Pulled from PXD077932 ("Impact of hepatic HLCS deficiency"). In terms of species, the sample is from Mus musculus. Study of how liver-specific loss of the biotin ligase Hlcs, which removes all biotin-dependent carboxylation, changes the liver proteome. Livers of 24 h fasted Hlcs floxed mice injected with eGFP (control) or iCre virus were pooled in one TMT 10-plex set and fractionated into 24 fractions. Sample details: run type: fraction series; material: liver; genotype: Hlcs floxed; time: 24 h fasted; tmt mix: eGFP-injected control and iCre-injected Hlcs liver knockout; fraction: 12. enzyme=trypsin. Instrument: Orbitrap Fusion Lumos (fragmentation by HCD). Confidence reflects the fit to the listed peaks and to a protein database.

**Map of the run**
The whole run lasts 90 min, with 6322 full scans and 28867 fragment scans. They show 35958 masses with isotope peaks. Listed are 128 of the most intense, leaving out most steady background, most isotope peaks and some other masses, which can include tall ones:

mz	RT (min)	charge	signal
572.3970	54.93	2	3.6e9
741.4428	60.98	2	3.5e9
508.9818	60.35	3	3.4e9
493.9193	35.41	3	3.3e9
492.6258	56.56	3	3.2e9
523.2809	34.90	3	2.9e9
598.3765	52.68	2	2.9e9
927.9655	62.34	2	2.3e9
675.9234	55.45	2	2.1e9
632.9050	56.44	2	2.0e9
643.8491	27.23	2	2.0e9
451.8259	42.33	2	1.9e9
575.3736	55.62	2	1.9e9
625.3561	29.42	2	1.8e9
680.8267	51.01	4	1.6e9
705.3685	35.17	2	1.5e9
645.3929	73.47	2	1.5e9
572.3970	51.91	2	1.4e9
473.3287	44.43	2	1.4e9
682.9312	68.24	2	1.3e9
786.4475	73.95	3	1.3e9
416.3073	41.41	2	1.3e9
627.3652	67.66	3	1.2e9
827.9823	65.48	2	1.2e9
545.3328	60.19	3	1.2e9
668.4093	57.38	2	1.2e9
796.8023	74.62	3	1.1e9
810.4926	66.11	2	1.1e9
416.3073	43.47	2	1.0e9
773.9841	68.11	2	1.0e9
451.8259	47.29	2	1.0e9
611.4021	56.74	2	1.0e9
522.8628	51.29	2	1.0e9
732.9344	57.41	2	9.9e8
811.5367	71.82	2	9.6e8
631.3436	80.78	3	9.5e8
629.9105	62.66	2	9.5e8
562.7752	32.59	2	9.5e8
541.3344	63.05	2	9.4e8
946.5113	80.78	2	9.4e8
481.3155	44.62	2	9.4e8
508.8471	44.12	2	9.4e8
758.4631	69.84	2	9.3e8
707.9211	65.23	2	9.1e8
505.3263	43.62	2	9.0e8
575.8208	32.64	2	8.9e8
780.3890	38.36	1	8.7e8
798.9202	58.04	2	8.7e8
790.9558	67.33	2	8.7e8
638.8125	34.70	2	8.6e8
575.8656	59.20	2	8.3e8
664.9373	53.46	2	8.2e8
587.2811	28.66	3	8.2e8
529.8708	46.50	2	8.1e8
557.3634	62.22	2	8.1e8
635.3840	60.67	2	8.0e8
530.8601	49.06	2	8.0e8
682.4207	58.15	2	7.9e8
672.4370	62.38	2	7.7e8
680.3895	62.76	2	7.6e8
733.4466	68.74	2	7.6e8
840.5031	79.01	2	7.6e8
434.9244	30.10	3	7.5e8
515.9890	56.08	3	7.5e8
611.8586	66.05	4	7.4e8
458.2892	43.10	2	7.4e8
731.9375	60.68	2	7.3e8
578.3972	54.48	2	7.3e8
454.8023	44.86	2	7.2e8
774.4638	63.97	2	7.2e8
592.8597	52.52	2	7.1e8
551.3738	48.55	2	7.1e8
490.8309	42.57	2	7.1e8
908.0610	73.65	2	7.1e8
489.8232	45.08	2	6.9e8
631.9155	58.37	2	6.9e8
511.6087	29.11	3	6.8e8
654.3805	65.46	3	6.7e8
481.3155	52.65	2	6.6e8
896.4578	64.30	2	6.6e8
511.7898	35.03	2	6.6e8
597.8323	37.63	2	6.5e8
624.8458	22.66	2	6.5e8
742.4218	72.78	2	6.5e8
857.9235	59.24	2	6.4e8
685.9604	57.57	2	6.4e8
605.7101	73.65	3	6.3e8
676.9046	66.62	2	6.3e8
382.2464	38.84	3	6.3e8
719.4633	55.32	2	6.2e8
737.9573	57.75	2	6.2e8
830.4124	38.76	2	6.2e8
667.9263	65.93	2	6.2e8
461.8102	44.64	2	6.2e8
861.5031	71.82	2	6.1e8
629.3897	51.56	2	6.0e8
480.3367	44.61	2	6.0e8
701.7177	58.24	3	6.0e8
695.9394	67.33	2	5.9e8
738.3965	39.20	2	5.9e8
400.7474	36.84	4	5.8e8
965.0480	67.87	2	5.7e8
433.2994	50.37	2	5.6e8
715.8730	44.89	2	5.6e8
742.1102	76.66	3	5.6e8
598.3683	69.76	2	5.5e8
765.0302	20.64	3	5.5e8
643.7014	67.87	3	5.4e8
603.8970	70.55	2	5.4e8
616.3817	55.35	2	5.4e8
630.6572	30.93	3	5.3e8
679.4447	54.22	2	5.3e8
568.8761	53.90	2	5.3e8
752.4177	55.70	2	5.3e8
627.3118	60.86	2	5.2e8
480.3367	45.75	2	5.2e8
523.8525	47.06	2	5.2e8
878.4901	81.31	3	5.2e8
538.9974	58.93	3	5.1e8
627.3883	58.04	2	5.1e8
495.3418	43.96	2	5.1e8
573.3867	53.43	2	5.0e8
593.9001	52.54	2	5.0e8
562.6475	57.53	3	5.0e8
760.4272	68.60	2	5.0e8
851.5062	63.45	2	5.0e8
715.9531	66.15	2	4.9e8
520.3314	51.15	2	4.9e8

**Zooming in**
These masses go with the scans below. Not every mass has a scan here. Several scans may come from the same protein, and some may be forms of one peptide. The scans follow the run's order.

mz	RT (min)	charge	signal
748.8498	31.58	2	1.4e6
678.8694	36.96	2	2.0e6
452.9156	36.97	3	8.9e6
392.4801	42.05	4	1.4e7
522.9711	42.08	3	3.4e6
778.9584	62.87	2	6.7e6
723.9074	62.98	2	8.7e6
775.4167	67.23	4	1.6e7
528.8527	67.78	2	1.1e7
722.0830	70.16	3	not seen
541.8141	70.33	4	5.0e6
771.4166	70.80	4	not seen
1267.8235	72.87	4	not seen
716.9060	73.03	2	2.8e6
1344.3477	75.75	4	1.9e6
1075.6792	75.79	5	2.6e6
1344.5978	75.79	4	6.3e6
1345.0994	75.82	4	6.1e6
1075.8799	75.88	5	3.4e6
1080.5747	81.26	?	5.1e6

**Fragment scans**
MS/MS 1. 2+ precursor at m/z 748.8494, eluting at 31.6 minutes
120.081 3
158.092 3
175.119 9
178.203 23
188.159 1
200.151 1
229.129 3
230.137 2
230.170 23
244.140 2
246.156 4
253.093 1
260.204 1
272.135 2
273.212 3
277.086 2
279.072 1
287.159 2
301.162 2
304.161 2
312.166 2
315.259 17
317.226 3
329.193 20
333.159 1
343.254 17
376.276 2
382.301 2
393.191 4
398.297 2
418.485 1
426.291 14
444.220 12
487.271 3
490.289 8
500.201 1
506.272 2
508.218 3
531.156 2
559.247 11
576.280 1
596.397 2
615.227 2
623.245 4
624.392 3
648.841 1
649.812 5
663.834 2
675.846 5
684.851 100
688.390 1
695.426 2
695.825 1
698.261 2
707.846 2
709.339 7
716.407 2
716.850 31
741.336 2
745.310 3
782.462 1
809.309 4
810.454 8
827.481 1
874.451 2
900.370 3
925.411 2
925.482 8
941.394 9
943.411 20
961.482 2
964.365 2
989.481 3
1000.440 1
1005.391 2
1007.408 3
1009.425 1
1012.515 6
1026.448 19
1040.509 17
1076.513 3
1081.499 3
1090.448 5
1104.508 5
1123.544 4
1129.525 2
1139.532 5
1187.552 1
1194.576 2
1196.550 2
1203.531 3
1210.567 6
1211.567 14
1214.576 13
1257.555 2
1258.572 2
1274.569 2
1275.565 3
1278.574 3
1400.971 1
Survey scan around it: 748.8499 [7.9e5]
Peak assignments: 175.119 (y(1)), 246.156 (y(2)), 393.191 (y(3)), 508.218 (y(4)), 623.245 (y(5)), 809.309 (y(7)), 1007.408 (y(9)), 343.254 (b(1)), 490.289 (b(2)), 688.390 (b(4)), 874.451 (b(6)), 989.481 (b(7)), 1104.508 (b(8)), 158.092 (y(1)-17), 229.129 (y(2)-17), 329.193 (y(3)-64), 444.220 (y(4)-64), 559.247 (y(5)-64), 745.310 (y(7)-64), 943.411 (y(9)-64), 1090.448 (y(10)-64), 426.291 (b(2)-64), 624.392 (b(4)-64), 695.426 (b(5)-64), 810.454 (b(6)-64), 925.482 (b(7)-64), 1040.509 (b(8)-64), 1187.552 (b(9)-64), 315.259 (a(1)), 961.482 (a(7)), 1076.513 (a(8)), 716.850 (parent-64^2), 230.170 (intact tag)
Hits:
1. [TMT6plex]-LM[Oxidation]PTADDDM[Oxidation]AR, probability 99%

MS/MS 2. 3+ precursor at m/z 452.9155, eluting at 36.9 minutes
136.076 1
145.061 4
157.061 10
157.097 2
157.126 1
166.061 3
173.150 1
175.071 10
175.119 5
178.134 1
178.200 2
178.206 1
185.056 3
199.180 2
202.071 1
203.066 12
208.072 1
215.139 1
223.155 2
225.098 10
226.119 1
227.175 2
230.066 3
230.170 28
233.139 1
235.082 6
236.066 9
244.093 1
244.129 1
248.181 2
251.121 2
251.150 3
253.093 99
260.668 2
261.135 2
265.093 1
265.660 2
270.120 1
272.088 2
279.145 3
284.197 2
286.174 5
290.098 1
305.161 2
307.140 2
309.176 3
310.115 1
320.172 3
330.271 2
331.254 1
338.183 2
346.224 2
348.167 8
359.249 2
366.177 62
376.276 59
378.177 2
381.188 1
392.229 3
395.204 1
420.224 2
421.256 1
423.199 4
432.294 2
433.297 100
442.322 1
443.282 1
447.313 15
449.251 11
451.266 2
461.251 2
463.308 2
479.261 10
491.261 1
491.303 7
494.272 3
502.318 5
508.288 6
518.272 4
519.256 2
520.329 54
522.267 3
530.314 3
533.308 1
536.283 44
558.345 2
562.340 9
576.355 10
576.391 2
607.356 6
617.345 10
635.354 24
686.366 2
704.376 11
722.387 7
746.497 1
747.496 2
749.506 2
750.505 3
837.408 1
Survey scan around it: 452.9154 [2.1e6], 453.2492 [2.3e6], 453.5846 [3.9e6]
Peak assignments: 376.276 (y(1)), 433.297 (y(2)), 520.329 (y(3)), 260.668 (y(3)^2), 253.093 (b(2)), 366.177 (b(3)), 479.261 (b(4)), 536.283 (b(5)), 635.354 (b(6)), 722.387 (b(7)), 837.408 (b(8)), 359.249 (y(1)-17), 502.318 (y(3)-18), 235.082 (b(2)-18), 348.167 (b(3)-18), 461.251 (b(4)-18), 518.272 (b(5)-18), 617.345 (b(6)-18), 309.176 (b(6)-18^2), 704.376 (b(7)-18), 225.098 (a(2)), 338.183 (a(3)), 451.266 (a(4)), 508.288 (a(5)), 607.356 (a(6)), 145.061 (internal SG), 157.097 (internal GV), 175.071 (internal SD-28), 185.056 (internal SD-18), 199.180 (internal LL-28), 203.066 (internal SD), 223.155 (internal HL-28), 226.119 (internal GVS-18), 227.175 (internal LL), 244.129 (internal GVS), 251.150 (internal HL), 272.088 (internal SDS-18), 284.197 (internal LLG), 290.098 (internal SDS), 421.256 (internal HLLG), 230.170 (intact tag)
Hits:
1. DHLLGVSDSGK[TMT6plex], probability 99%

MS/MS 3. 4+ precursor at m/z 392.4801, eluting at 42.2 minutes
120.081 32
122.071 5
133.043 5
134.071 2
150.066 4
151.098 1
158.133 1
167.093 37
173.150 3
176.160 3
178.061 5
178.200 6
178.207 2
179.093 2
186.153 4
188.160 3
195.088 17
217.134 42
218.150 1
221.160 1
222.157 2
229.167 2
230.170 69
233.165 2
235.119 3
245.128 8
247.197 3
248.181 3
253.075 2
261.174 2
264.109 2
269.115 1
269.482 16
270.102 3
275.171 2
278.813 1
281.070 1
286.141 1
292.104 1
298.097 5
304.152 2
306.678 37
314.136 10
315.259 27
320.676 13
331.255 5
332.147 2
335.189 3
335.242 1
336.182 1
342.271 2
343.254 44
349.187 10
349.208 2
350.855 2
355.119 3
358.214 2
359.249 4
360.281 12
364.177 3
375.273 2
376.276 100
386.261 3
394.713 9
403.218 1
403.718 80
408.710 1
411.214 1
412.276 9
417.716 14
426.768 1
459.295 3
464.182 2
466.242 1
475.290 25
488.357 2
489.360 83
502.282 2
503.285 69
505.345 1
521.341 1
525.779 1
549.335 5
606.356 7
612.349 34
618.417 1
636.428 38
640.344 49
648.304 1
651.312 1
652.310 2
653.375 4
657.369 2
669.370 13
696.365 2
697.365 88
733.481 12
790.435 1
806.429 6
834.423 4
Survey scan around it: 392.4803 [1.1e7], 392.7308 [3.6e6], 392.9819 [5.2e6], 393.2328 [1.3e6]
Peak assignments: 376.276 (y(1)), 489.360 (y(2)), 636.428 (y(3)), 733.481 (y(4)), 343.254 (b(1)), 503.285 (b(2)), 640.344 (b(3)), 320.676 (b(3)^2), 697.365 (b(4)), 349.187 (b(4)^2), 834.423 (b(5)), 417.716 (b(5)^2), 278.813 (b(5)^3), 466.242 (b(6)^2), 359.249 (y(1)-17), 618.417 (y(3)-18), 408.710 (b(5)-18^2), 315.259 (a(1)), 475.290 (a(2)), 612.349 (a(3)), 669.370 (a(4)), 806.429 (a(5)), 167.093 (internal HG-28), 195.088 (internal HG), 217.134 (internal PF-28), 235.119 (internal HP), 245.128 (internal PF), 270.102 (internal C[Carbamidomethyl]H-28), 298.097 (internal C[Carbamidomethyl]H), 332.147 (internal HGH), 355.119 (internal C[Carbamidomethyl]HG), 358.214 (internal PFL), 120.081 (imm. F), 133.043 (imm. C(cam)), 230.170 (intact tag)
Hits:
1. [TMT6plex]-LC[Carbamidomethyl]HGHPFLK[TMT6plex], probability 99%

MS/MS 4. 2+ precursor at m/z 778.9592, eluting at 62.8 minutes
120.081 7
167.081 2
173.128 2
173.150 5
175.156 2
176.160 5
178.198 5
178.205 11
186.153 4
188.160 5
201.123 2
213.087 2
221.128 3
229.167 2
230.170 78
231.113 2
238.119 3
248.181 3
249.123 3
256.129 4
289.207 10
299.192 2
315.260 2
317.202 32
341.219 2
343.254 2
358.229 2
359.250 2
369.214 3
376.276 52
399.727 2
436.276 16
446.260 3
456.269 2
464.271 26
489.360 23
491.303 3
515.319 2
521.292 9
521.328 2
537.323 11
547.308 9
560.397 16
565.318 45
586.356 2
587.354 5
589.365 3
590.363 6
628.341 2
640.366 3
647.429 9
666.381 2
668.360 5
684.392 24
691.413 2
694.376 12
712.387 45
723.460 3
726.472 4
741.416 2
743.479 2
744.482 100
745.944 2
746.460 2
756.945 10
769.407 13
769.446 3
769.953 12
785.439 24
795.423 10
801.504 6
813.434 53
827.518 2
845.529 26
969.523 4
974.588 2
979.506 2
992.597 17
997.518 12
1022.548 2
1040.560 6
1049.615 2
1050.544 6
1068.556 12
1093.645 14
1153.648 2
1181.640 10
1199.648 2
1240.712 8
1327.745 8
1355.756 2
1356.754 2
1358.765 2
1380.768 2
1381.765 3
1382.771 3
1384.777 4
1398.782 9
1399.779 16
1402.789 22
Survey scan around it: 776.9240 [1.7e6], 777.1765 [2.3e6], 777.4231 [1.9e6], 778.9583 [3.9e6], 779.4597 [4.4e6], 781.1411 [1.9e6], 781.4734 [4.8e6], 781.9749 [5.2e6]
Peak assignments: 376.276 (y(1)), 489.360 (y(2)), 560.397 (y(3)), 647.429 (y(4)), 744.482 (y(5)), 845.529 (y(6)), 992.597 (y(7)), 1093.645 (y(8)), 1240.712 (y(9)), 317.202 (b(1)), 464.271 (b(2)), 565.318 (b(3)), 712.387 (b(4)), 813.434 (b(5)), 997.518 (b(7)), 1068.556 (b(8)), 1181.640 (b(9)), 359.250 (y(1)-17), 726.472 (y(5)-18), 827.518 (y(6)-18), 974.588 (y(7)-18), 446.260 (b(2)-18), 547.308 (b(3)-18), 694.376 (b(4)-18), 795.423 (b(5)-18), 979.506 (b(7)-18), 1050.544 (b(8)-18), 289.207 (a(1)), 436.276 (a(2)), 537.323 (a(3)), 684.392 (a(4)), 785.439 (a(5)), 969.523 (a(7)), 1040.560 (a(8)), 1153.648 (a(9)), 769.953 (parent-18^2), 221.128 (internal FT-28), 231.113 (internal FT-18), 238.119 (internal PSA-18), 249.123 (internal FT), 256.129 (internal PSA), 369.214 (internal PSAL), 120.081 (imm. F), 230.170 (intact tag)
Hits:
1. [TMT6plex]-SFTFTPSALK[TMT6plex], probability 99%

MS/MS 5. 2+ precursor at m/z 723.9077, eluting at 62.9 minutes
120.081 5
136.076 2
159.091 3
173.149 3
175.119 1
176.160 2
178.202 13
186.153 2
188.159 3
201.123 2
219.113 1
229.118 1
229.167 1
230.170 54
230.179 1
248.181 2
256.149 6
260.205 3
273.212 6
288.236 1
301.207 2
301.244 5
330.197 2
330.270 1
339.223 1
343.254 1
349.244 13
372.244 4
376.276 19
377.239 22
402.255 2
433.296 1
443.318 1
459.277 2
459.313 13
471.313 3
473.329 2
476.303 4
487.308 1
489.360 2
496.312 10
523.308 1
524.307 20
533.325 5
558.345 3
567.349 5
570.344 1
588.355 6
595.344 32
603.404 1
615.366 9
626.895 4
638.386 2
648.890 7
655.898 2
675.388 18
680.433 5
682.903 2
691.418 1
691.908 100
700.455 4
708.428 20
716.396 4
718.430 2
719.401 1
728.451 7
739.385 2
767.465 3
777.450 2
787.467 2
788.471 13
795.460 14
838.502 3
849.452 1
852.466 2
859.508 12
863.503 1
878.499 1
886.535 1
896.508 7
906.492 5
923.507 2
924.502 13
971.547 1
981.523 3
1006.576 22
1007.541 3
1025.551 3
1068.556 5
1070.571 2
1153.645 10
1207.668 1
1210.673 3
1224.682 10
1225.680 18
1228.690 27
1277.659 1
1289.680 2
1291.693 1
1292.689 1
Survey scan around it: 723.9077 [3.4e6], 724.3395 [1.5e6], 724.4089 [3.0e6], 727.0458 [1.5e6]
Peak assignments: 376.276 (y(1)), 523.308 (y(2)), 739.385 (y(4)), 852.466 (y(5)), 923.507 (y(6)), 1070.571 (y(7)), 377.239 (b(1)), 524.307 (b(2)), 595.344 (b(3)), 708.428 (b(4)), 795.460 (b(5)), 924.502 (b(6)), 459.313 (y(2)-64), 588.355 (y(3)-64), 675.388 (y(4)-64), 788.471 (y(5)-64), 859.508 (y(6)-64), 1006.576 (y(7)-64), 777.450 (b(5)-18), 906.492 (b(6)-18), 1007.541 (b(7)-64), 349.244 (a(1)), 496.312 (a(2)), 567.349 (a(3)), 680.433 (a(4)), 767.465 (a(5)), 896.508 (a(6)), 691.908 (parent-64^2), 120.081 (imm. F), 230.170 (intact tag)
Hits:
1. [TMT6plex]-FFALSEM[Oxidation]K[TMT6plex], probability 99%

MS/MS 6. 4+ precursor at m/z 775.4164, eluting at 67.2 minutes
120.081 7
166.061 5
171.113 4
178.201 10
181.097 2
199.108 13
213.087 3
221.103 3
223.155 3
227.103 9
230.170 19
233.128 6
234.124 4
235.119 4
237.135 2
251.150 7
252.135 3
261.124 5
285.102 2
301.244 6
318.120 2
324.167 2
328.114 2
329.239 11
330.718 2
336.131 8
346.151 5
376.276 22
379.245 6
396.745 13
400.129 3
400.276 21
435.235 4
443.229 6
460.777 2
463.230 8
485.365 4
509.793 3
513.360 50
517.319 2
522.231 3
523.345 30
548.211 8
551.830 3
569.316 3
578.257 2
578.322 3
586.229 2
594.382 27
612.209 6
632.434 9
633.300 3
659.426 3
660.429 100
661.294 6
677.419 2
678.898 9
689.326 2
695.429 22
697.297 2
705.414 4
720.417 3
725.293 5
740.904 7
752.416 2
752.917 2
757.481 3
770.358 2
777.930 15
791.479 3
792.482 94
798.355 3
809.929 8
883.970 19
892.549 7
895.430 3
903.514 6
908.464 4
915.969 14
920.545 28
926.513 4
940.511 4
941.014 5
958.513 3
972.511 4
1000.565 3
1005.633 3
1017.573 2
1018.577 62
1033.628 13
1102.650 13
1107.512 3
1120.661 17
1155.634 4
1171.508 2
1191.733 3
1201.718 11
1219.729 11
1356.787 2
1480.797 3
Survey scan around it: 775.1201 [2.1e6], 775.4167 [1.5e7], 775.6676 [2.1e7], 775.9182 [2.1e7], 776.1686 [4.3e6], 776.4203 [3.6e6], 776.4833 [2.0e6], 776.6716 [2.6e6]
Peak assignments: 376.276 (y(1)), 523.345 (y(2)), 594.382 (y(3)), 695.429 (y(4)), 792.482 (y(5)), 396.745 (y(5)^2), 1018.577 (y(7)), 509.793 (y(7)^2), 1155.634 (y(8)), 578.322 (y(8)^2), 1480.797 (y(11)), 740.904 (y(11)^2), 329.239 (b(1)), 400.276 (b(2)), 513.360 (b(3)), 660.429 (b(4)), 757.481 (b(5)), 920.545 (b(6)), 1033.628 (b(7)), 1120.661 (b(8)), 1219.729 (b(9)), 1356.787 (b(10)), 678.898 (b(10)^2), 752.416 (b(11)^2), 809.929 (b(12)^2), 915.969 (b(14)^2), 972.511 (b(15)^2), 908.464 (b(22)^3), 677.419 (y(4)-18), 903.514 (y(6)-18), 1000.565 (y(7)-18), 569.316 (y(8)-18^2), 1102.650 (b(8)-18), 1201.718 (b(9)-18), 301.244 (a(1)), 485.365 (a(3)), 632.434 (a(4)), 892.549 (a(6)), 1005.633 (a(7)), 1191.733 (a(9)), 171.113 (internal PT-28), 181.097 (internal PT-18), 199.108 (internal PT), 213.087 (internal DP), 223.155 (internal IH-28), 227.103 (internal PE), 233.128 (internal PY-28), 235.119 (internal HP), 237.135 (internal VH), 251.150 (internal IH), 261.124 (internal PY), 285.102 (internal HM[Oxidation]), 324.167 (internal SVH), 328.114 (internal DPD), 400.129 (internal HM[Oxidation]D), 463.230 (internal PDIH), 689.326 (internal PDIHPE), 120.081 (imm. F), 230.170 (intact tag), 752.917 (b(11)^2 iso1)
Hits:
1. [TMT6plex]-VALFPYLSVHM[Oxidation]DPDIHPEPTAFK[TMT6plex], probability 99%

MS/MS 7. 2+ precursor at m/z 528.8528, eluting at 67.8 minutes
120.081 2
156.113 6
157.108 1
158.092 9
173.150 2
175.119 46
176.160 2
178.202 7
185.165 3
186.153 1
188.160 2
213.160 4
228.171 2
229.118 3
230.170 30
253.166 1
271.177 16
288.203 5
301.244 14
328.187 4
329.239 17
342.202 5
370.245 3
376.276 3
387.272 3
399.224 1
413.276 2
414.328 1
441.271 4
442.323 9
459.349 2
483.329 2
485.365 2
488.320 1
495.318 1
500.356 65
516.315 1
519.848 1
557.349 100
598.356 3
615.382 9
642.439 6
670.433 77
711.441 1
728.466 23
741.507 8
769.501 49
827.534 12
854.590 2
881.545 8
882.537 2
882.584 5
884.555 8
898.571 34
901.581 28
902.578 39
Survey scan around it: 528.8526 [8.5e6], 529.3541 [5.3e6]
Peak assignments: 175.119 (y(1)), 288.203 (y(2)), 387.272 (y(3)), 500.356 (y(4)), 615.382 (y(5)), 728.466 (y(6)), 329.239 (b(1)), 442.323 (b(2)), 557.349 (b(3)), 670.433 (b(4)), 769.501 (b(5)), 882.584 (b(6)), 157.108 (y(1)-18), 158.092 (y(1)-17), 271.177 (y(2)-17), 370.245 (y(3)-17), 483.329 (y(4)-17), 598.356 (y(5)-17), 711.441 (y(6)-17), 301.244 (a(1)), 414.328 (a(2)), 642.439 (a(4)), 741.507 (a(5)), 854.590 (a(6)), 519.848 (parent-18^2), 185.165 (internal LV-28), 213.160 (internal LV), 229.118 (internal LD), 328.187 (internal DLV), 342.202 (internal LDL), 441.271 (internal LDLV), 230.170 (intact tag)
Hits:
1. [TMT6plex]-VLDLVLR, probability 99%

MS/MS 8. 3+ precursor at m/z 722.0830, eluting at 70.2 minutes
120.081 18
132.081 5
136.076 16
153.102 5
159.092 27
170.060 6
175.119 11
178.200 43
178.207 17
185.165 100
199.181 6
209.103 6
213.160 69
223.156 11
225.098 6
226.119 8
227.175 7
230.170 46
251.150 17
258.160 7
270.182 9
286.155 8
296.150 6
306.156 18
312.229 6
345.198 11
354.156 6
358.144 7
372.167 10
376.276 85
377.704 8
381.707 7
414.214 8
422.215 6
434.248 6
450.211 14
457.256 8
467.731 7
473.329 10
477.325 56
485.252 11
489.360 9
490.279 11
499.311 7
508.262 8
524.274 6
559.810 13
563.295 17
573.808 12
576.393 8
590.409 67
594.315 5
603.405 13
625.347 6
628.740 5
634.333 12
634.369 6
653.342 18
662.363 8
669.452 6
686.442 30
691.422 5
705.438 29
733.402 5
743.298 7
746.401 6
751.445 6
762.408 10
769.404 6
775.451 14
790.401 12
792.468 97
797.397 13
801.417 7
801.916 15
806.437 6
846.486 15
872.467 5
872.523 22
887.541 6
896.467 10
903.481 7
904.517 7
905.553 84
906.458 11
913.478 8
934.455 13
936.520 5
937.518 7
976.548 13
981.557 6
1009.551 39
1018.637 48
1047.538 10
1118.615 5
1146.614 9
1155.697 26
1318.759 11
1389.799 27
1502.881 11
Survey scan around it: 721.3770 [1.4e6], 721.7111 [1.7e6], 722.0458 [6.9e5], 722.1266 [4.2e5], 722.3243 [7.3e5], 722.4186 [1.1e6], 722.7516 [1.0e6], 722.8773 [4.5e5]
Peak assignments: 376.276 (y(1)), 477.325 (y(2)), 590.409 (y(3)), 705.438 (y(4)), 792.468 (y(5)), 905.553 (y(6)), 1018.637 (y(7)), 1155.697 (y(8)), 1318.759 (y(9)), 1389.799 (y(10)), 1502.881 (y(11)), 904.517 (y(14)^2), 976.548 (y(16)^2), 213.160 (b(2)), 270.182 (b(3)), 662.363 (b(7)), 775.451 (b(8)), 846.486 (b(9)), 1009.551 (b(10)), 1146.614 (b(11)), 573.808 (b(11)^2), 887.541 (y(6)-18), 185.165 (a(2)), 634.369 (a(7)), 981.557 (a(10)), 1118.615 (a(11)), 199.181 (internal LL-28), 209.103 (internal AH), 223.156 (internal HI-28), 227.175 (internal LL), 251.150 (internal HI), 306.156 (internal PAH), 372.167 (internal AYH), 414.214 (internal YHL), 485.252 (internal HIAY), 490.279 (internal PAHIA), 653.342 (internal PAHIAY), 136.076 (imm. Y), 230.170 (intact tag)
Hits:
1. LVGSPAHIAYHLLSDLTK[TMT6plex], probability 99%

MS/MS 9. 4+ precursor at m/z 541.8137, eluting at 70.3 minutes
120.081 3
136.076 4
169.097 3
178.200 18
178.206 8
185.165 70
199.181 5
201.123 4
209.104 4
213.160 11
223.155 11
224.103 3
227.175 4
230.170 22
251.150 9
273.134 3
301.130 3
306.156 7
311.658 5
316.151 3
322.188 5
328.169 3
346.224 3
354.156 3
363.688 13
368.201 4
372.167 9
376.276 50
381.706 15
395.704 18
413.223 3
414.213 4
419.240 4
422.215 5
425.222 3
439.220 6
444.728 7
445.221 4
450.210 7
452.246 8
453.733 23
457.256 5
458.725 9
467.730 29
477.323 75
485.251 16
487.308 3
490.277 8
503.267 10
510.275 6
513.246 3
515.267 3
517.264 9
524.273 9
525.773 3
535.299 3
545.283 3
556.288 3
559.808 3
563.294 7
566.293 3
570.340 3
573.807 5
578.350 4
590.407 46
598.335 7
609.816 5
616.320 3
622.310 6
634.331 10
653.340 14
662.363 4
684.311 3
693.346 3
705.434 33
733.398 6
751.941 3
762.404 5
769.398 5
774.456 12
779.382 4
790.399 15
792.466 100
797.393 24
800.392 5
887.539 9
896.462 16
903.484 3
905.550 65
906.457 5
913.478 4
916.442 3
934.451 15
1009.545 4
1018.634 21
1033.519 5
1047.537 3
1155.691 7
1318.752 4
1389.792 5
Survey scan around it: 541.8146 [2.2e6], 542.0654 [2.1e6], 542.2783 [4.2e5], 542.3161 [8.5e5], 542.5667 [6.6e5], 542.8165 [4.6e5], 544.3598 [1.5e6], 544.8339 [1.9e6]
Same neutral mass as scan 8, in a different charge state and at about the same time. Shared peaks include scan 8's y(3), y(4), y(5), y(6), y(7), y(8), y(9) and y(10).
Peak assignments: 376.276 (y(1)), 477.323 (y(2)), 590.407 (y(3)), 705.434 (y(4)), 792.466 (y(5)), 905.550 (y(6)), 1018.634 (y(7)), 1155.691 (y(8)), 578.350 (y(8)^2), 1318.752 (y(9)), 1389.792 (y(10)), 751.941 (y(11)^2), 213.160 (b(2)), 662.363 (b(7)), 1009.545 (b(10)), 573.807 (b(11)^2), 774.456 (y(5)-18), 887.539 (y(6)-18), 185.165 (a(2)), 169.097 (internal PA), 199.181 (internal LL-28), 201.123 (internal LS), 209.104 (internal AH), 223.155 (internal HI-28), 227.175 (internal LL), 251.150 (internal HI), 273.134 (internal YH-28), 301.130 (internal YH), 306.156 (internal PAH), 316.151 (internal LSD), 322.188 (internal AHI), 372.167 (internal AYH), 414.213 (internal YHL), 419.240 (internal PAHI), 485.251 (internal HIAY), 490.277 (internal PAHIA), 653.340 (internal PAHIAY), 136.076 (imm. Y), 230.170 (intact tag)
Hits:
1. LVGSPAHIAYHLLSDLTK[TMT6plex], probability 99%

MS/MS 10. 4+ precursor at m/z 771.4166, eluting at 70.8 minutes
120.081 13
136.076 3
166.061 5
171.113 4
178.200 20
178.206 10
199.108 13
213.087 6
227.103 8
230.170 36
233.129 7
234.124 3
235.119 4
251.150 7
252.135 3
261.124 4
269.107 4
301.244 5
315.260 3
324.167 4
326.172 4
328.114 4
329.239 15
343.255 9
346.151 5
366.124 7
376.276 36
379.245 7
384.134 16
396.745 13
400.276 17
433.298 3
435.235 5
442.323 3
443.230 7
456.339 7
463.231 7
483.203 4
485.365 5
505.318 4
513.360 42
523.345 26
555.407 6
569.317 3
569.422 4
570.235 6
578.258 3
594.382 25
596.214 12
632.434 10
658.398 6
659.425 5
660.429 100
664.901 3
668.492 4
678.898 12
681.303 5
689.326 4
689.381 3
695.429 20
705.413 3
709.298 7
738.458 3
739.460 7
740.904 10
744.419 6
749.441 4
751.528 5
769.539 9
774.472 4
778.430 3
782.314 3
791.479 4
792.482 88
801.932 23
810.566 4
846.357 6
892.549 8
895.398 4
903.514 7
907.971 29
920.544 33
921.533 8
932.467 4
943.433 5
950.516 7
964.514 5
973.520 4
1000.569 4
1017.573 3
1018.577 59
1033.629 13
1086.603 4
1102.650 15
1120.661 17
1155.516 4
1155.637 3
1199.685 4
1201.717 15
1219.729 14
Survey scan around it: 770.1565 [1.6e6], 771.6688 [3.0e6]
Relative to scan 6, the neutral mass is about 16.00 Da lighter. The peaks in common include scan 6's y(2), y(3), y(4), y(5), y(5)^2, y(7), y(8) and y(11)^2. Moved by the same mass, divided by the ion's charge: that scan's b(11)^2 to 744.419, b(12)^2 to 801.932, b(14)^2 to 907.971, b(15)^2 to 964.514.
Peak assignments: 376.276 (y(1)), 523.345 (y(2)), 594.382 (y(3)), 695.429 (y(4)), 792.482 (y(5)), 396.745 (y(5)^2), 921.533 (y(6)), 1018.577 (y(7)), 1155.637 (y(8)), 740.904 (y(11)^2), 932.467 (y(14)^2), 329.239 (b(1)), 400.276 (b(2)), 513.360 (b(3)), 660.429 (b(4)), 920.544 (b(6)), 1033.629 (b(7)), 1120.661 (b(8)), 1219.729 (b(9)), 678.898 (b(10)^2), 744.419 (b(11)^2), 801.932 (b(12)^2), 907.971 (b(14)^2), 964.514 (b(15)^2), 774.472 (y(5)-18), 903.514 (y(6)-18), 1000.569 (y(7)-18), 569.317 (y(8)-18^2), 1102.650 (b(8)-18), 1201.717 (b(9)-18), 301.244 (a(1)), 485.365 (a(3)), 632.434 (a(4)), 892.549 (a(6)), 171.113 (internal PT-28), 199.108 (internal PT), 213.087 (internal DP), 227.103 (internal PE), 233.129 (internal PY-28), 235.119 (internal HP), 251.150 (internal IH), 261.124 (internal PY), 269.107 (internal HM), 324.167 (internal SVH), 326.172 (internal PDI), 328.114 (internal DPD), 384.134 (internal HMD), 463.231 (internal PDIH), 483.203 (internal VHMD), 689.326 (internal PDIHPE), 120.081 (imm. F), 136.076 (imm. Y), 230.170 (intact tag)
Hits:
1. [TMT6plex]-VALFPYLSVHMDPDIHPEPTAFK[TMT6plex], probability 99%
Probable second peptide in the scan: [TMT6plex]-LLIYTEFGK[TMT6plex], 2+, precursor 771.47. Ions: 433.298 (y(2)), 456.339 (b(2)), 569.422 (b(3)), 973.520 (y(6)), 1086.603 (y(7)), 1199.685 (y(8))

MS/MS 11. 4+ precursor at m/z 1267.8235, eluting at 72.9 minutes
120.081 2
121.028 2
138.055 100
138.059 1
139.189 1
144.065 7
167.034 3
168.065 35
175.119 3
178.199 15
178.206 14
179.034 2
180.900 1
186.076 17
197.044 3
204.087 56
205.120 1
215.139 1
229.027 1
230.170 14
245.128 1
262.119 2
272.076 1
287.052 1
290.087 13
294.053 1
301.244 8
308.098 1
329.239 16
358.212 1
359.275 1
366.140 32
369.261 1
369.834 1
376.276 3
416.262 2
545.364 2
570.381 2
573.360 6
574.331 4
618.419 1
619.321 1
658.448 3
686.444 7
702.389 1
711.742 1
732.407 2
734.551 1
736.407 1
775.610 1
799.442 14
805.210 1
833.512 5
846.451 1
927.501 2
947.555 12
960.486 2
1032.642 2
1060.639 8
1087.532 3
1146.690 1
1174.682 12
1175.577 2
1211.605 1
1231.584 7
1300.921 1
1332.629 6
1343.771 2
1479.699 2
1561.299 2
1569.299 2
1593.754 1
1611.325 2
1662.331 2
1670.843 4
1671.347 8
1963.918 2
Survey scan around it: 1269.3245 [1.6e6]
Peak assignments: 175.119 (y(1)), 416.262 (y(3)), 574.331 (y(5)), 702.389 (y(6)), 799.442 (y(7)), 927.501 (y(8)), 1087.532 (y(9)), 1231.584 (y(11)), 1332.629 (y(12)), 1479.699 (y(13)), 1593.754 (y(14)), 1963.918 (y(18)), 329.239 (b(1)), 573.360 (b(3)), 686.444 (b(4)), 833.512 (b(5)), 947.555 (b(6)), 1060.639 (b(7)), 1174.682 (b(8)), 301.244 (a(1)), 545.364 (a(3)), 658.448 (a(4)), 1032.642 (a(7)), 1146.690 (a(8)), 138.055 (HexNAc fragment), 144.065 (HexNAc fragment), 168.065 (HexNAc-2H2O), 186.076 (HexNAc-H2O), 204.087 (HexNAc), 290.087 (NeuGc-H2O), 308.098 (NeuGc), 366.140 (HexHexNAc), 1569.299 (Y0^2), 1670.843 (Y1^2), 245.128 (internal PF), 262.119 (internal FN), 358.212 (internal PFI), 619.321 (internal PFIFN), 732.407 (internal PFIFNI), 120.081 (imm. F), 230.170 (intact tag), 1671.347 (Y1^2 iso1)
Hits:
1. [TMT6plex]-VPFIFNINPATTN[Glycan:HexNAc4Hex5NeuGc1]FTGSC[Carbamidomethyl]QPQSAQLR isolated at M+1, probability 90%

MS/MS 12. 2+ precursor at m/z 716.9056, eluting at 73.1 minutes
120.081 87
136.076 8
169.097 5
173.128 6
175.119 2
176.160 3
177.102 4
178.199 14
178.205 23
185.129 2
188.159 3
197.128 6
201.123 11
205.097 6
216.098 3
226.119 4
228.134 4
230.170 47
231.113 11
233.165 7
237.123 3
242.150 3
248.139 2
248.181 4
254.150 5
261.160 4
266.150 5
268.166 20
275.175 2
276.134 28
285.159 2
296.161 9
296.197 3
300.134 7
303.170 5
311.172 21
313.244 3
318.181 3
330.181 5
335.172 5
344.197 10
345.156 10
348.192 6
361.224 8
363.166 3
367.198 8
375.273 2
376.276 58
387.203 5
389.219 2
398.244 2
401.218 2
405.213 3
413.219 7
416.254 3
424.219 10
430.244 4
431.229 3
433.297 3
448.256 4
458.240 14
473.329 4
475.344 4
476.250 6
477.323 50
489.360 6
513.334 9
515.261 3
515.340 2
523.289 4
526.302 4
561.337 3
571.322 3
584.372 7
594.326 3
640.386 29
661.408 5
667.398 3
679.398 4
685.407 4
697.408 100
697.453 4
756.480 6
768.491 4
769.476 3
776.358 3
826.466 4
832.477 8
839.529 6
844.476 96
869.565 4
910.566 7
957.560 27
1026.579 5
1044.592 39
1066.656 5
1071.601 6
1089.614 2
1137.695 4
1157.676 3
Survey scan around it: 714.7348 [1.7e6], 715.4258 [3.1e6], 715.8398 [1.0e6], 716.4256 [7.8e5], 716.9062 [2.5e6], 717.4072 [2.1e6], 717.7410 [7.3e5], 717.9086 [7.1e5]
Peak assignments: 376.276 (y(1)), 477.323 (y(2)), 640.386 (y(3)), 697.408 (y(4)), 844.476 (y(5)), 957.560 (y(6)), 1044.592 (y(7)), 1157.676 (y(8)), 276.134 (b(3)), 389.219 (b(4)), 476.250 (b(5)), 679.398 (y(4)-18), 826.466 (y(5)-18), 1026.579 (y(7)-18), 458.240 (b(5)-18), 571.322 (b(6)-18), 248.139 (a(3)), 361.224 (a(4)), 448.256 (a(5)), 173.128 (internal LS-28), 177.102 (internal GF-28), 201.123 (internal LS), 205.097 (internal GF), 233.165 (internal FL-28), 261.160 (internal FL), 318.181 (internal GFL), 330.181 (internal FLS-18), 348.192 (internal FLS), 405.213 (internal GFLS), 120.081 (imm. F), 136.076 (imm. Y), 230.170 (intact tag)
Hits:
1. AGFLSLFGYTK[TMT6plex], probability 99%

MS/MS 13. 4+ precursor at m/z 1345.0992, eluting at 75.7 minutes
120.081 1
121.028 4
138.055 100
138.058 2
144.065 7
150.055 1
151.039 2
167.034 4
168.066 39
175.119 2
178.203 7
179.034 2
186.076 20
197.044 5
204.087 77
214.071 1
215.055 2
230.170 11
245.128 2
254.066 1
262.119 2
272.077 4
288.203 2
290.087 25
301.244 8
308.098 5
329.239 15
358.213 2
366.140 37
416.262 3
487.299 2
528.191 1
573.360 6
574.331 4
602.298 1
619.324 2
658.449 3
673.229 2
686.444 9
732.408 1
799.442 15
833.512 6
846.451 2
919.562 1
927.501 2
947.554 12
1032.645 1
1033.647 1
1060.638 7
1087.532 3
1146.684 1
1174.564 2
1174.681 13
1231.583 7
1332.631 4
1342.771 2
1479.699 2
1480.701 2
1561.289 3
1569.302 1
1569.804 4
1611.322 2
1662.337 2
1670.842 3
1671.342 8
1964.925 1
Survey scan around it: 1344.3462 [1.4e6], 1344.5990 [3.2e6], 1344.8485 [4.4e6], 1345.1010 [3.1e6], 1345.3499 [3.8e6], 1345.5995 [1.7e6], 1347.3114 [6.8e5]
Peak assignments: 175.119 (y(1)), 288.203 (y(2)), 416.262 (y(3)), 487.299 (y(4)), 574.331 (y(5)), 799.442 (y(7)), 927.501 (y(8)), 1087.532 (y(9)), 1174.564 (y(10)), 1231.583 (y(11)), 1332.631 (y(12)), 1479.699 (y(13)), 329.239 (b(1)), 573.360 (b(3)), 686.444 (b(4)), 833.512 (b(5)), 947.554 (b(6)), 1060.638 (b(7)), 1174.681 (b(8)), 1342.771 (b(10)), 301.244 (a(1)), 658.449 (a(4)), 919.562 (a(6)), 1032.645 (a(7)), 1146.684 (a(8)), 138.055 (HexNAc fragment), 144.065 (HexNAc fragment), 168.066 (HexNAc-2H2O), 186.076 (HexNAc-H2O), 204.087 (HexNAc), 366.140 (HexHexNAc), 528.191 (Hex2HexNAc), 1569.302 (Y0^2), 1670.842 (Y1^2), 245.128 (internal PF), 262.119 (internal FN), 358.213 (internal PFI), 619.324 (internal PFIFN), 732.408 (internal PFIFNI), 120.081 (imm. F), 230.170 (intact tag), 1033.647 (a(7) iso1), 1480.701 (y(13) iso1), 1569.804 (Y0^2 iso1), 1671.342 (Y1^2 iso1)
Hits:
1. [TMT6plex]-VPFIFNINPATTNFTGSC[Carbamidomethyl]QPQSAQLR carrying about 2239 Da of N-glycan of unsettled composition, taking the precursor as the M+1 isotope peak, probability 90%

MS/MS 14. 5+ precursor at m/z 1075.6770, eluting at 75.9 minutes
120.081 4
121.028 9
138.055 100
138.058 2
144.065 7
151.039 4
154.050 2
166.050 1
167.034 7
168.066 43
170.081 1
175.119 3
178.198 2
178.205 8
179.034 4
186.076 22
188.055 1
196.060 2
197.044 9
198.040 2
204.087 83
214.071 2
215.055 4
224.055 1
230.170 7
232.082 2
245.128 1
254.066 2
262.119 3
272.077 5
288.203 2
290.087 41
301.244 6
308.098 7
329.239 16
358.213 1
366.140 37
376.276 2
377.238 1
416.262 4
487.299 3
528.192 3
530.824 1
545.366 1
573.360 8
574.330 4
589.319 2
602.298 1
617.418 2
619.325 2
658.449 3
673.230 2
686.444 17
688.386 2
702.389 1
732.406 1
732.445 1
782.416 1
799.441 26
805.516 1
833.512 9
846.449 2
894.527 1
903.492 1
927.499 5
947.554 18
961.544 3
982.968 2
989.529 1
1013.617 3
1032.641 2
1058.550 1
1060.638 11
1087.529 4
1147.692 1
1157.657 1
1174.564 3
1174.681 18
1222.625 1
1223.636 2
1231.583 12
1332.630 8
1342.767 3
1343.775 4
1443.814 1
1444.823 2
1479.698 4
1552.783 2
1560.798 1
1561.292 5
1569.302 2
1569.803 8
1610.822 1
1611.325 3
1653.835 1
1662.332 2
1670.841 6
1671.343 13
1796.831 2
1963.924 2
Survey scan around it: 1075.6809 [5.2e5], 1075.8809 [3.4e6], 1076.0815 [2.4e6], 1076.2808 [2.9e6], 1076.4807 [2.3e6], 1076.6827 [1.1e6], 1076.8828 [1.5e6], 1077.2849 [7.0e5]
Peak assignments: 175.119 (y(1)), 288.203 (y(2)), 416.262 (y(3)), 487.299 (y(4)), 574.330 (y(5)), 702.389 (y(6)), 799.441 (y(7)), 927.499 (y(8)), 1087.529 (y(9)), 1174.564 (y(10)), 1231.583 (y(11)), 1332.630 (y(12)), 1479.698 (y(13)), 1963.924 (y(18)), 329.239 (b(1)), 573.360 (b(3)), 686.444 (b(4)), 833.512 (b(5)), 947.554 (b(6)), 1060.638 (b(7)), 1174.681 (b(8)), 1342.767 (b(10)), 1443.814 (b(11)), 782.416 (y(7)-17), 1157.657 (b(8)-17), 301.244 (a(1)), 545.366 (a(3)), 658.449 (a(4)), 805.516 (a(5)), 1032.641 (a(7)), 138.055 (HexNAc fragment), 144.065 (HexNAc fragment), 168.066 (HexNAc-2H2O), 186.076 (HexNAc-H2O), 204.087 (HexNAc), 290.087 (NeuGc-H2O), 308.098 (NeuGc), 366.140 (HexHexNAc), 528.192 (Hex2HexNAc), 1569.302 (Y0^2), 1670.841 (Y1^2), 245.128 (internal PF), 262.119 (internal FN), 358.213 (internal PFI), 619.325 (internal PFIFN), 732.406 (internal PFIFNI), 120.081 (imm. F), 230.170 (intact tag), 1343.775 (b(10) iso1), 1671.343 (Y1^2 iso1)
Hits:
1. [TMT6plex]-VPFIFNINPATTN[Glycan:HexNAc4Hex5NeuGc2]FTGSC[Carbamidomethyl]QPQSAQLR, probability 90%

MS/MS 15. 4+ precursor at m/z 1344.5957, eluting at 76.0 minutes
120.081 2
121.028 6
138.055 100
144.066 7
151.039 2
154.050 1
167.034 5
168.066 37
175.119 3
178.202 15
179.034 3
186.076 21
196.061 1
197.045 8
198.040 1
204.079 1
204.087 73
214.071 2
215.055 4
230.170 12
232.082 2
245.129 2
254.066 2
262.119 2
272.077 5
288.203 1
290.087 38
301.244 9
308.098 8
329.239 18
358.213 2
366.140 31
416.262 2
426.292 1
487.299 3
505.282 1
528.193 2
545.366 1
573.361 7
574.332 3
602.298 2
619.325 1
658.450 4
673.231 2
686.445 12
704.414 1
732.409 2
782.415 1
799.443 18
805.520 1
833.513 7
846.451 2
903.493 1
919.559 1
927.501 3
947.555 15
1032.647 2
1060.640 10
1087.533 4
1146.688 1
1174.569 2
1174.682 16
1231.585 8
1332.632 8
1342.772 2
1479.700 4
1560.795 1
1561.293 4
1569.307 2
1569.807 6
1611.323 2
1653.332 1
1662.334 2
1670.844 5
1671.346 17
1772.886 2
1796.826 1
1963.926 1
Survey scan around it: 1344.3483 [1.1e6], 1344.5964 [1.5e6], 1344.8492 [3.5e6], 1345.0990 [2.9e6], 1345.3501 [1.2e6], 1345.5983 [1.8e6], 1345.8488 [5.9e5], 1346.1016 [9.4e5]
Peak assignments: 175.119 (y(1)), 288.203 (y(2)), 416.262 (y(3)), 487.299 (y(4)), 574.332 (y(5)), 799.443 (y(7)), 927.501 (y(8)), 1087.533 (y(9)), 1174.569 (y(10)), 1231.585 (y(11)), 1332.632 (y(12)), 1479.700 (y(13)), 1963.926 (y(18)), 329.239 (b(1)), 426.292 (b(2)), 573.361 (b(3)), 686.445 (b(4)), 833.513 (b(5)), 947.555 (b(6)), 1060.640 (b(7)), 1174.682 (b(8)), 1342.772 (b(10)), 782.415 (y(7)-17), 301.244 (a(1)), 545.366 (a(3)), 658.450 (a(4)), 805.520 (a(5)), 919.559 (a(6)), 1032.647 (a(7)), 1146.688 (a(8)), 138.055 (HexNAc fragment), 144.066 (HexNAc fragment), 168.066 (HexNAc-2H2O), 186.076 (HexNAc-H2O), 204.087 (HexNAc), 290.087 (NeuGc-H2O), 308.098 (NeuGc), 366.140 (HexHexNAc), 528.193 (Hex2HexNAc), 1569.307 (Y0^2), 1670.844 (Y1^2), 245.129 (internal PF), 262.119 (internal FN), 358.213 (internal PFI), 505.282 (internal PFIF), 619.325 (internal PFIFN), 732.409 (internal PFIFNI), 120.081 (imm. F), 230.170 (intact tag), 1569.807 (Y0^2 iso1), 1671.346 (Y1^2 iso1)
Hits:
1. [TMT6plex]-VPFIFNINPATTN[Glycan:HexNAc4Hex5NeuGc2]FTGSC[Carbamidomethyl]QPQSAQLR isolated at M+1, probability 90%

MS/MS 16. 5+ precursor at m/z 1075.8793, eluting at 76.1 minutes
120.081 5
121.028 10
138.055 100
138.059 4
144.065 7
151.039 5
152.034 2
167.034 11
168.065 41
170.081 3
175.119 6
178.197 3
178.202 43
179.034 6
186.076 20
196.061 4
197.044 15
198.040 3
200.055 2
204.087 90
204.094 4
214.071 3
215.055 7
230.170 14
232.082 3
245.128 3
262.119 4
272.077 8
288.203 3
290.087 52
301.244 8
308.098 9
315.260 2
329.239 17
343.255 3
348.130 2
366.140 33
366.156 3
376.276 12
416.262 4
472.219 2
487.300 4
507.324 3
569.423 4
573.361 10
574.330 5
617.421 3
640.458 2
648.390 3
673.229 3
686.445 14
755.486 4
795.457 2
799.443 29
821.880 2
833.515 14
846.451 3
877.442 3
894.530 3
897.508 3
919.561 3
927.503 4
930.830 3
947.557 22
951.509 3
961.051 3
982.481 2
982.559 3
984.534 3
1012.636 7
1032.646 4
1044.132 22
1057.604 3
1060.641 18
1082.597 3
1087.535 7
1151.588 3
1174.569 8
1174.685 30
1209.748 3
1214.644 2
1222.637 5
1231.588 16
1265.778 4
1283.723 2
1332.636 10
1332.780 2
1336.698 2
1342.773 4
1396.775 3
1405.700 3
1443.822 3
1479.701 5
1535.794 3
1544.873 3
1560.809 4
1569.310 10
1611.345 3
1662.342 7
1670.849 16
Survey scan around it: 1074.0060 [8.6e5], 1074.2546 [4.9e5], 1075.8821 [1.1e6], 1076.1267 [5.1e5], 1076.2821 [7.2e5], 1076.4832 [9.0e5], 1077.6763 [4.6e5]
Peak assignments: 175.119 (y(1)), 288.203 (y(2)), 416.262 (y(3)), 487.300 (y(4)), 574.330 (y(5)), 799.443 (y(7)), 927.503 (y(8)), 1087.535 (y(9)), 1174.569 (y(10)), 1231.588 (y(11)), 1332.636 (y(12)), 1479.701 (y(13)), 329.239 (b(1)), 573.361 (b(3)), 686.445 (b(4)), 833.515 (b(5)), 947.557 (b(6)), 1060.641 (b(7)), 1174.685 (b(8)), 1342.773 (b(10)), 1443.822 (b(11)), 1544.873 (b(12)), 301.244 (a(1)), 919.561 (a(6)), 1032.646 (a(7)), 138.055 (HexNAc fragment), 144.065 (HexNAc fragment), 168.065 (HexNAc-2H2O), 186.076 (HexNAc-H2O), 204.087 (HexNAc), 290.087 (NeuGc-H2O), 308.098 (NeuGc), 366.140 (HexHexNAc), 1569.310 (Y0^2), 1670.849 (Y1^2), 245.128 (internal PF), 262.119 (internal FN), 120.081 (imm. F), 230.170 (intact tag)
Hits:
1. [TMT6plex]-VPFIFNINPATTN[Glycan:HexNAc4Hex5NeuGc2]FTGSC[Carbamidomethyl]QPQSAQLR isolated at M+1, probability 90%

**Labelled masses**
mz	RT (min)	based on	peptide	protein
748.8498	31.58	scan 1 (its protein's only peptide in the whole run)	[TMT6plex]-LM[Oxidation]PTADDDM[Oxidation]AR	Usp24 (rests on one peptide)
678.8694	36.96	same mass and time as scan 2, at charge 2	DHLLGVSDSGK[TMT6plex]	Gda
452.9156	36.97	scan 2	DHLLGVSDSGK[TMT6plex]	Gda
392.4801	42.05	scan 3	[TMT6plex]-LC[Carbamidomethyl]HGHPFLK[TMT6plex]	Acot12
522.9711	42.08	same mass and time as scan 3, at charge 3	[TMT6plex]-LC[Carbamidomethyl]HGHPFLK[TMT6plex]	Acot12
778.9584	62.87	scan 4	[TMT6plex]-SFTFTPSALK[TMT6plex]	Cyp8b1
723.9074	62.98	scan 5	[TMT6plex]-FFALSEM[Oxidation]K[TMT6plex]	Cyp8b1
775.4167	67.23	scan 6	[TMT6plex]-VALFPYLSVHM[Oxidation]DPDIHPEPTAFK[TMT6plex]	Cyp8b1
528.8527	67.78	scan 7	[TMT6plex]-VLDLVLR	Cluh
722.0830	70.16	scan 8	LVGSPAHIAYHLLSDLTK[TMT6plex]	Acot12
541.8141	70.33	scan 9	LVGSPAHIAYHLLSDLTK[TMT6plex]	Acot12
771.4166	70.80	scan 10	[TMT6plex]-VALFPYLSVHMDPDIHPEPTAFK[TMT6plex]	Cyp8b1
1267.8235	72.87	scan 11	[TMT6plex]-VPFIFNINPATTN[Glycan:HexNAc4Hex5NeuGc1]FTGSC[Carbamidomethyl]QPQSAQLR isolated at M+1	Lamp2
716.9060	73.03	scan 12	AGFLSLFGYTK[TMT6plex]	Cyp8b1
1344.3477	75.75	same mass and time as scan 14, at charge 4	[TMT6plex]-VPFIFNINPATTN[Glycan:HexNAc4Hex5NeuGc2]FTGSC[Carbamidomethyl]QPQSAQLR	Lamp2
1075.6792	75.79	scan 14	[TMT6plex]-VPFIFNINPATTN[Glycan:HexNAc4Hex5NeuGc2]FTGSC[Carbamidomethyl]QPQSAQLR	Lamp2
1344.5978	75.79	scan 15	[TMT6plex]-VPFIFNINPATTN[Glycan:HexNAc4Hex5NeuGc2]FTGSC[Carbamidomethyl]QPQSAQLR isolated at M+1	Lamp2
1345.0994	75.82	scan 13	[TMT6plex]-VPFIFNINPATTNFTGSC[Carbamidomethyl]QPQSAQLR plus an N-glycan near 2239 Da; its composition is open, taking the precursor as the M+1 isotope peak	Lamp2
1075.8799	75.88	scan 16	[TMT6plex]-VPFIFNINPATTN[Glycan:HexNAc4Hex5NeuGc2]FTGSC[Carbamidomethyl]QPQSAQLR isolated at M+1	Lamp2
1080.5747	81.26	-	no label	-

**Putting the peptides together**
- Scans 3, 8 and 9: 2 peptides of Acetyl-coenzyme A thioesterase (Acot12, Q9DBK0). These scans cover residues 221-229 and 396-413 of its 556 residues.
- Scans 4, 5, 6, 10 and 12: 4 peptides of 7-alpha-hydroxycholest-4-en-3-one 12-alpha-hydroxylase (Cyp8b1, O88962). These scans cover residues 179-189, 325-334, 381-403 and 443-450 of its 500 residues.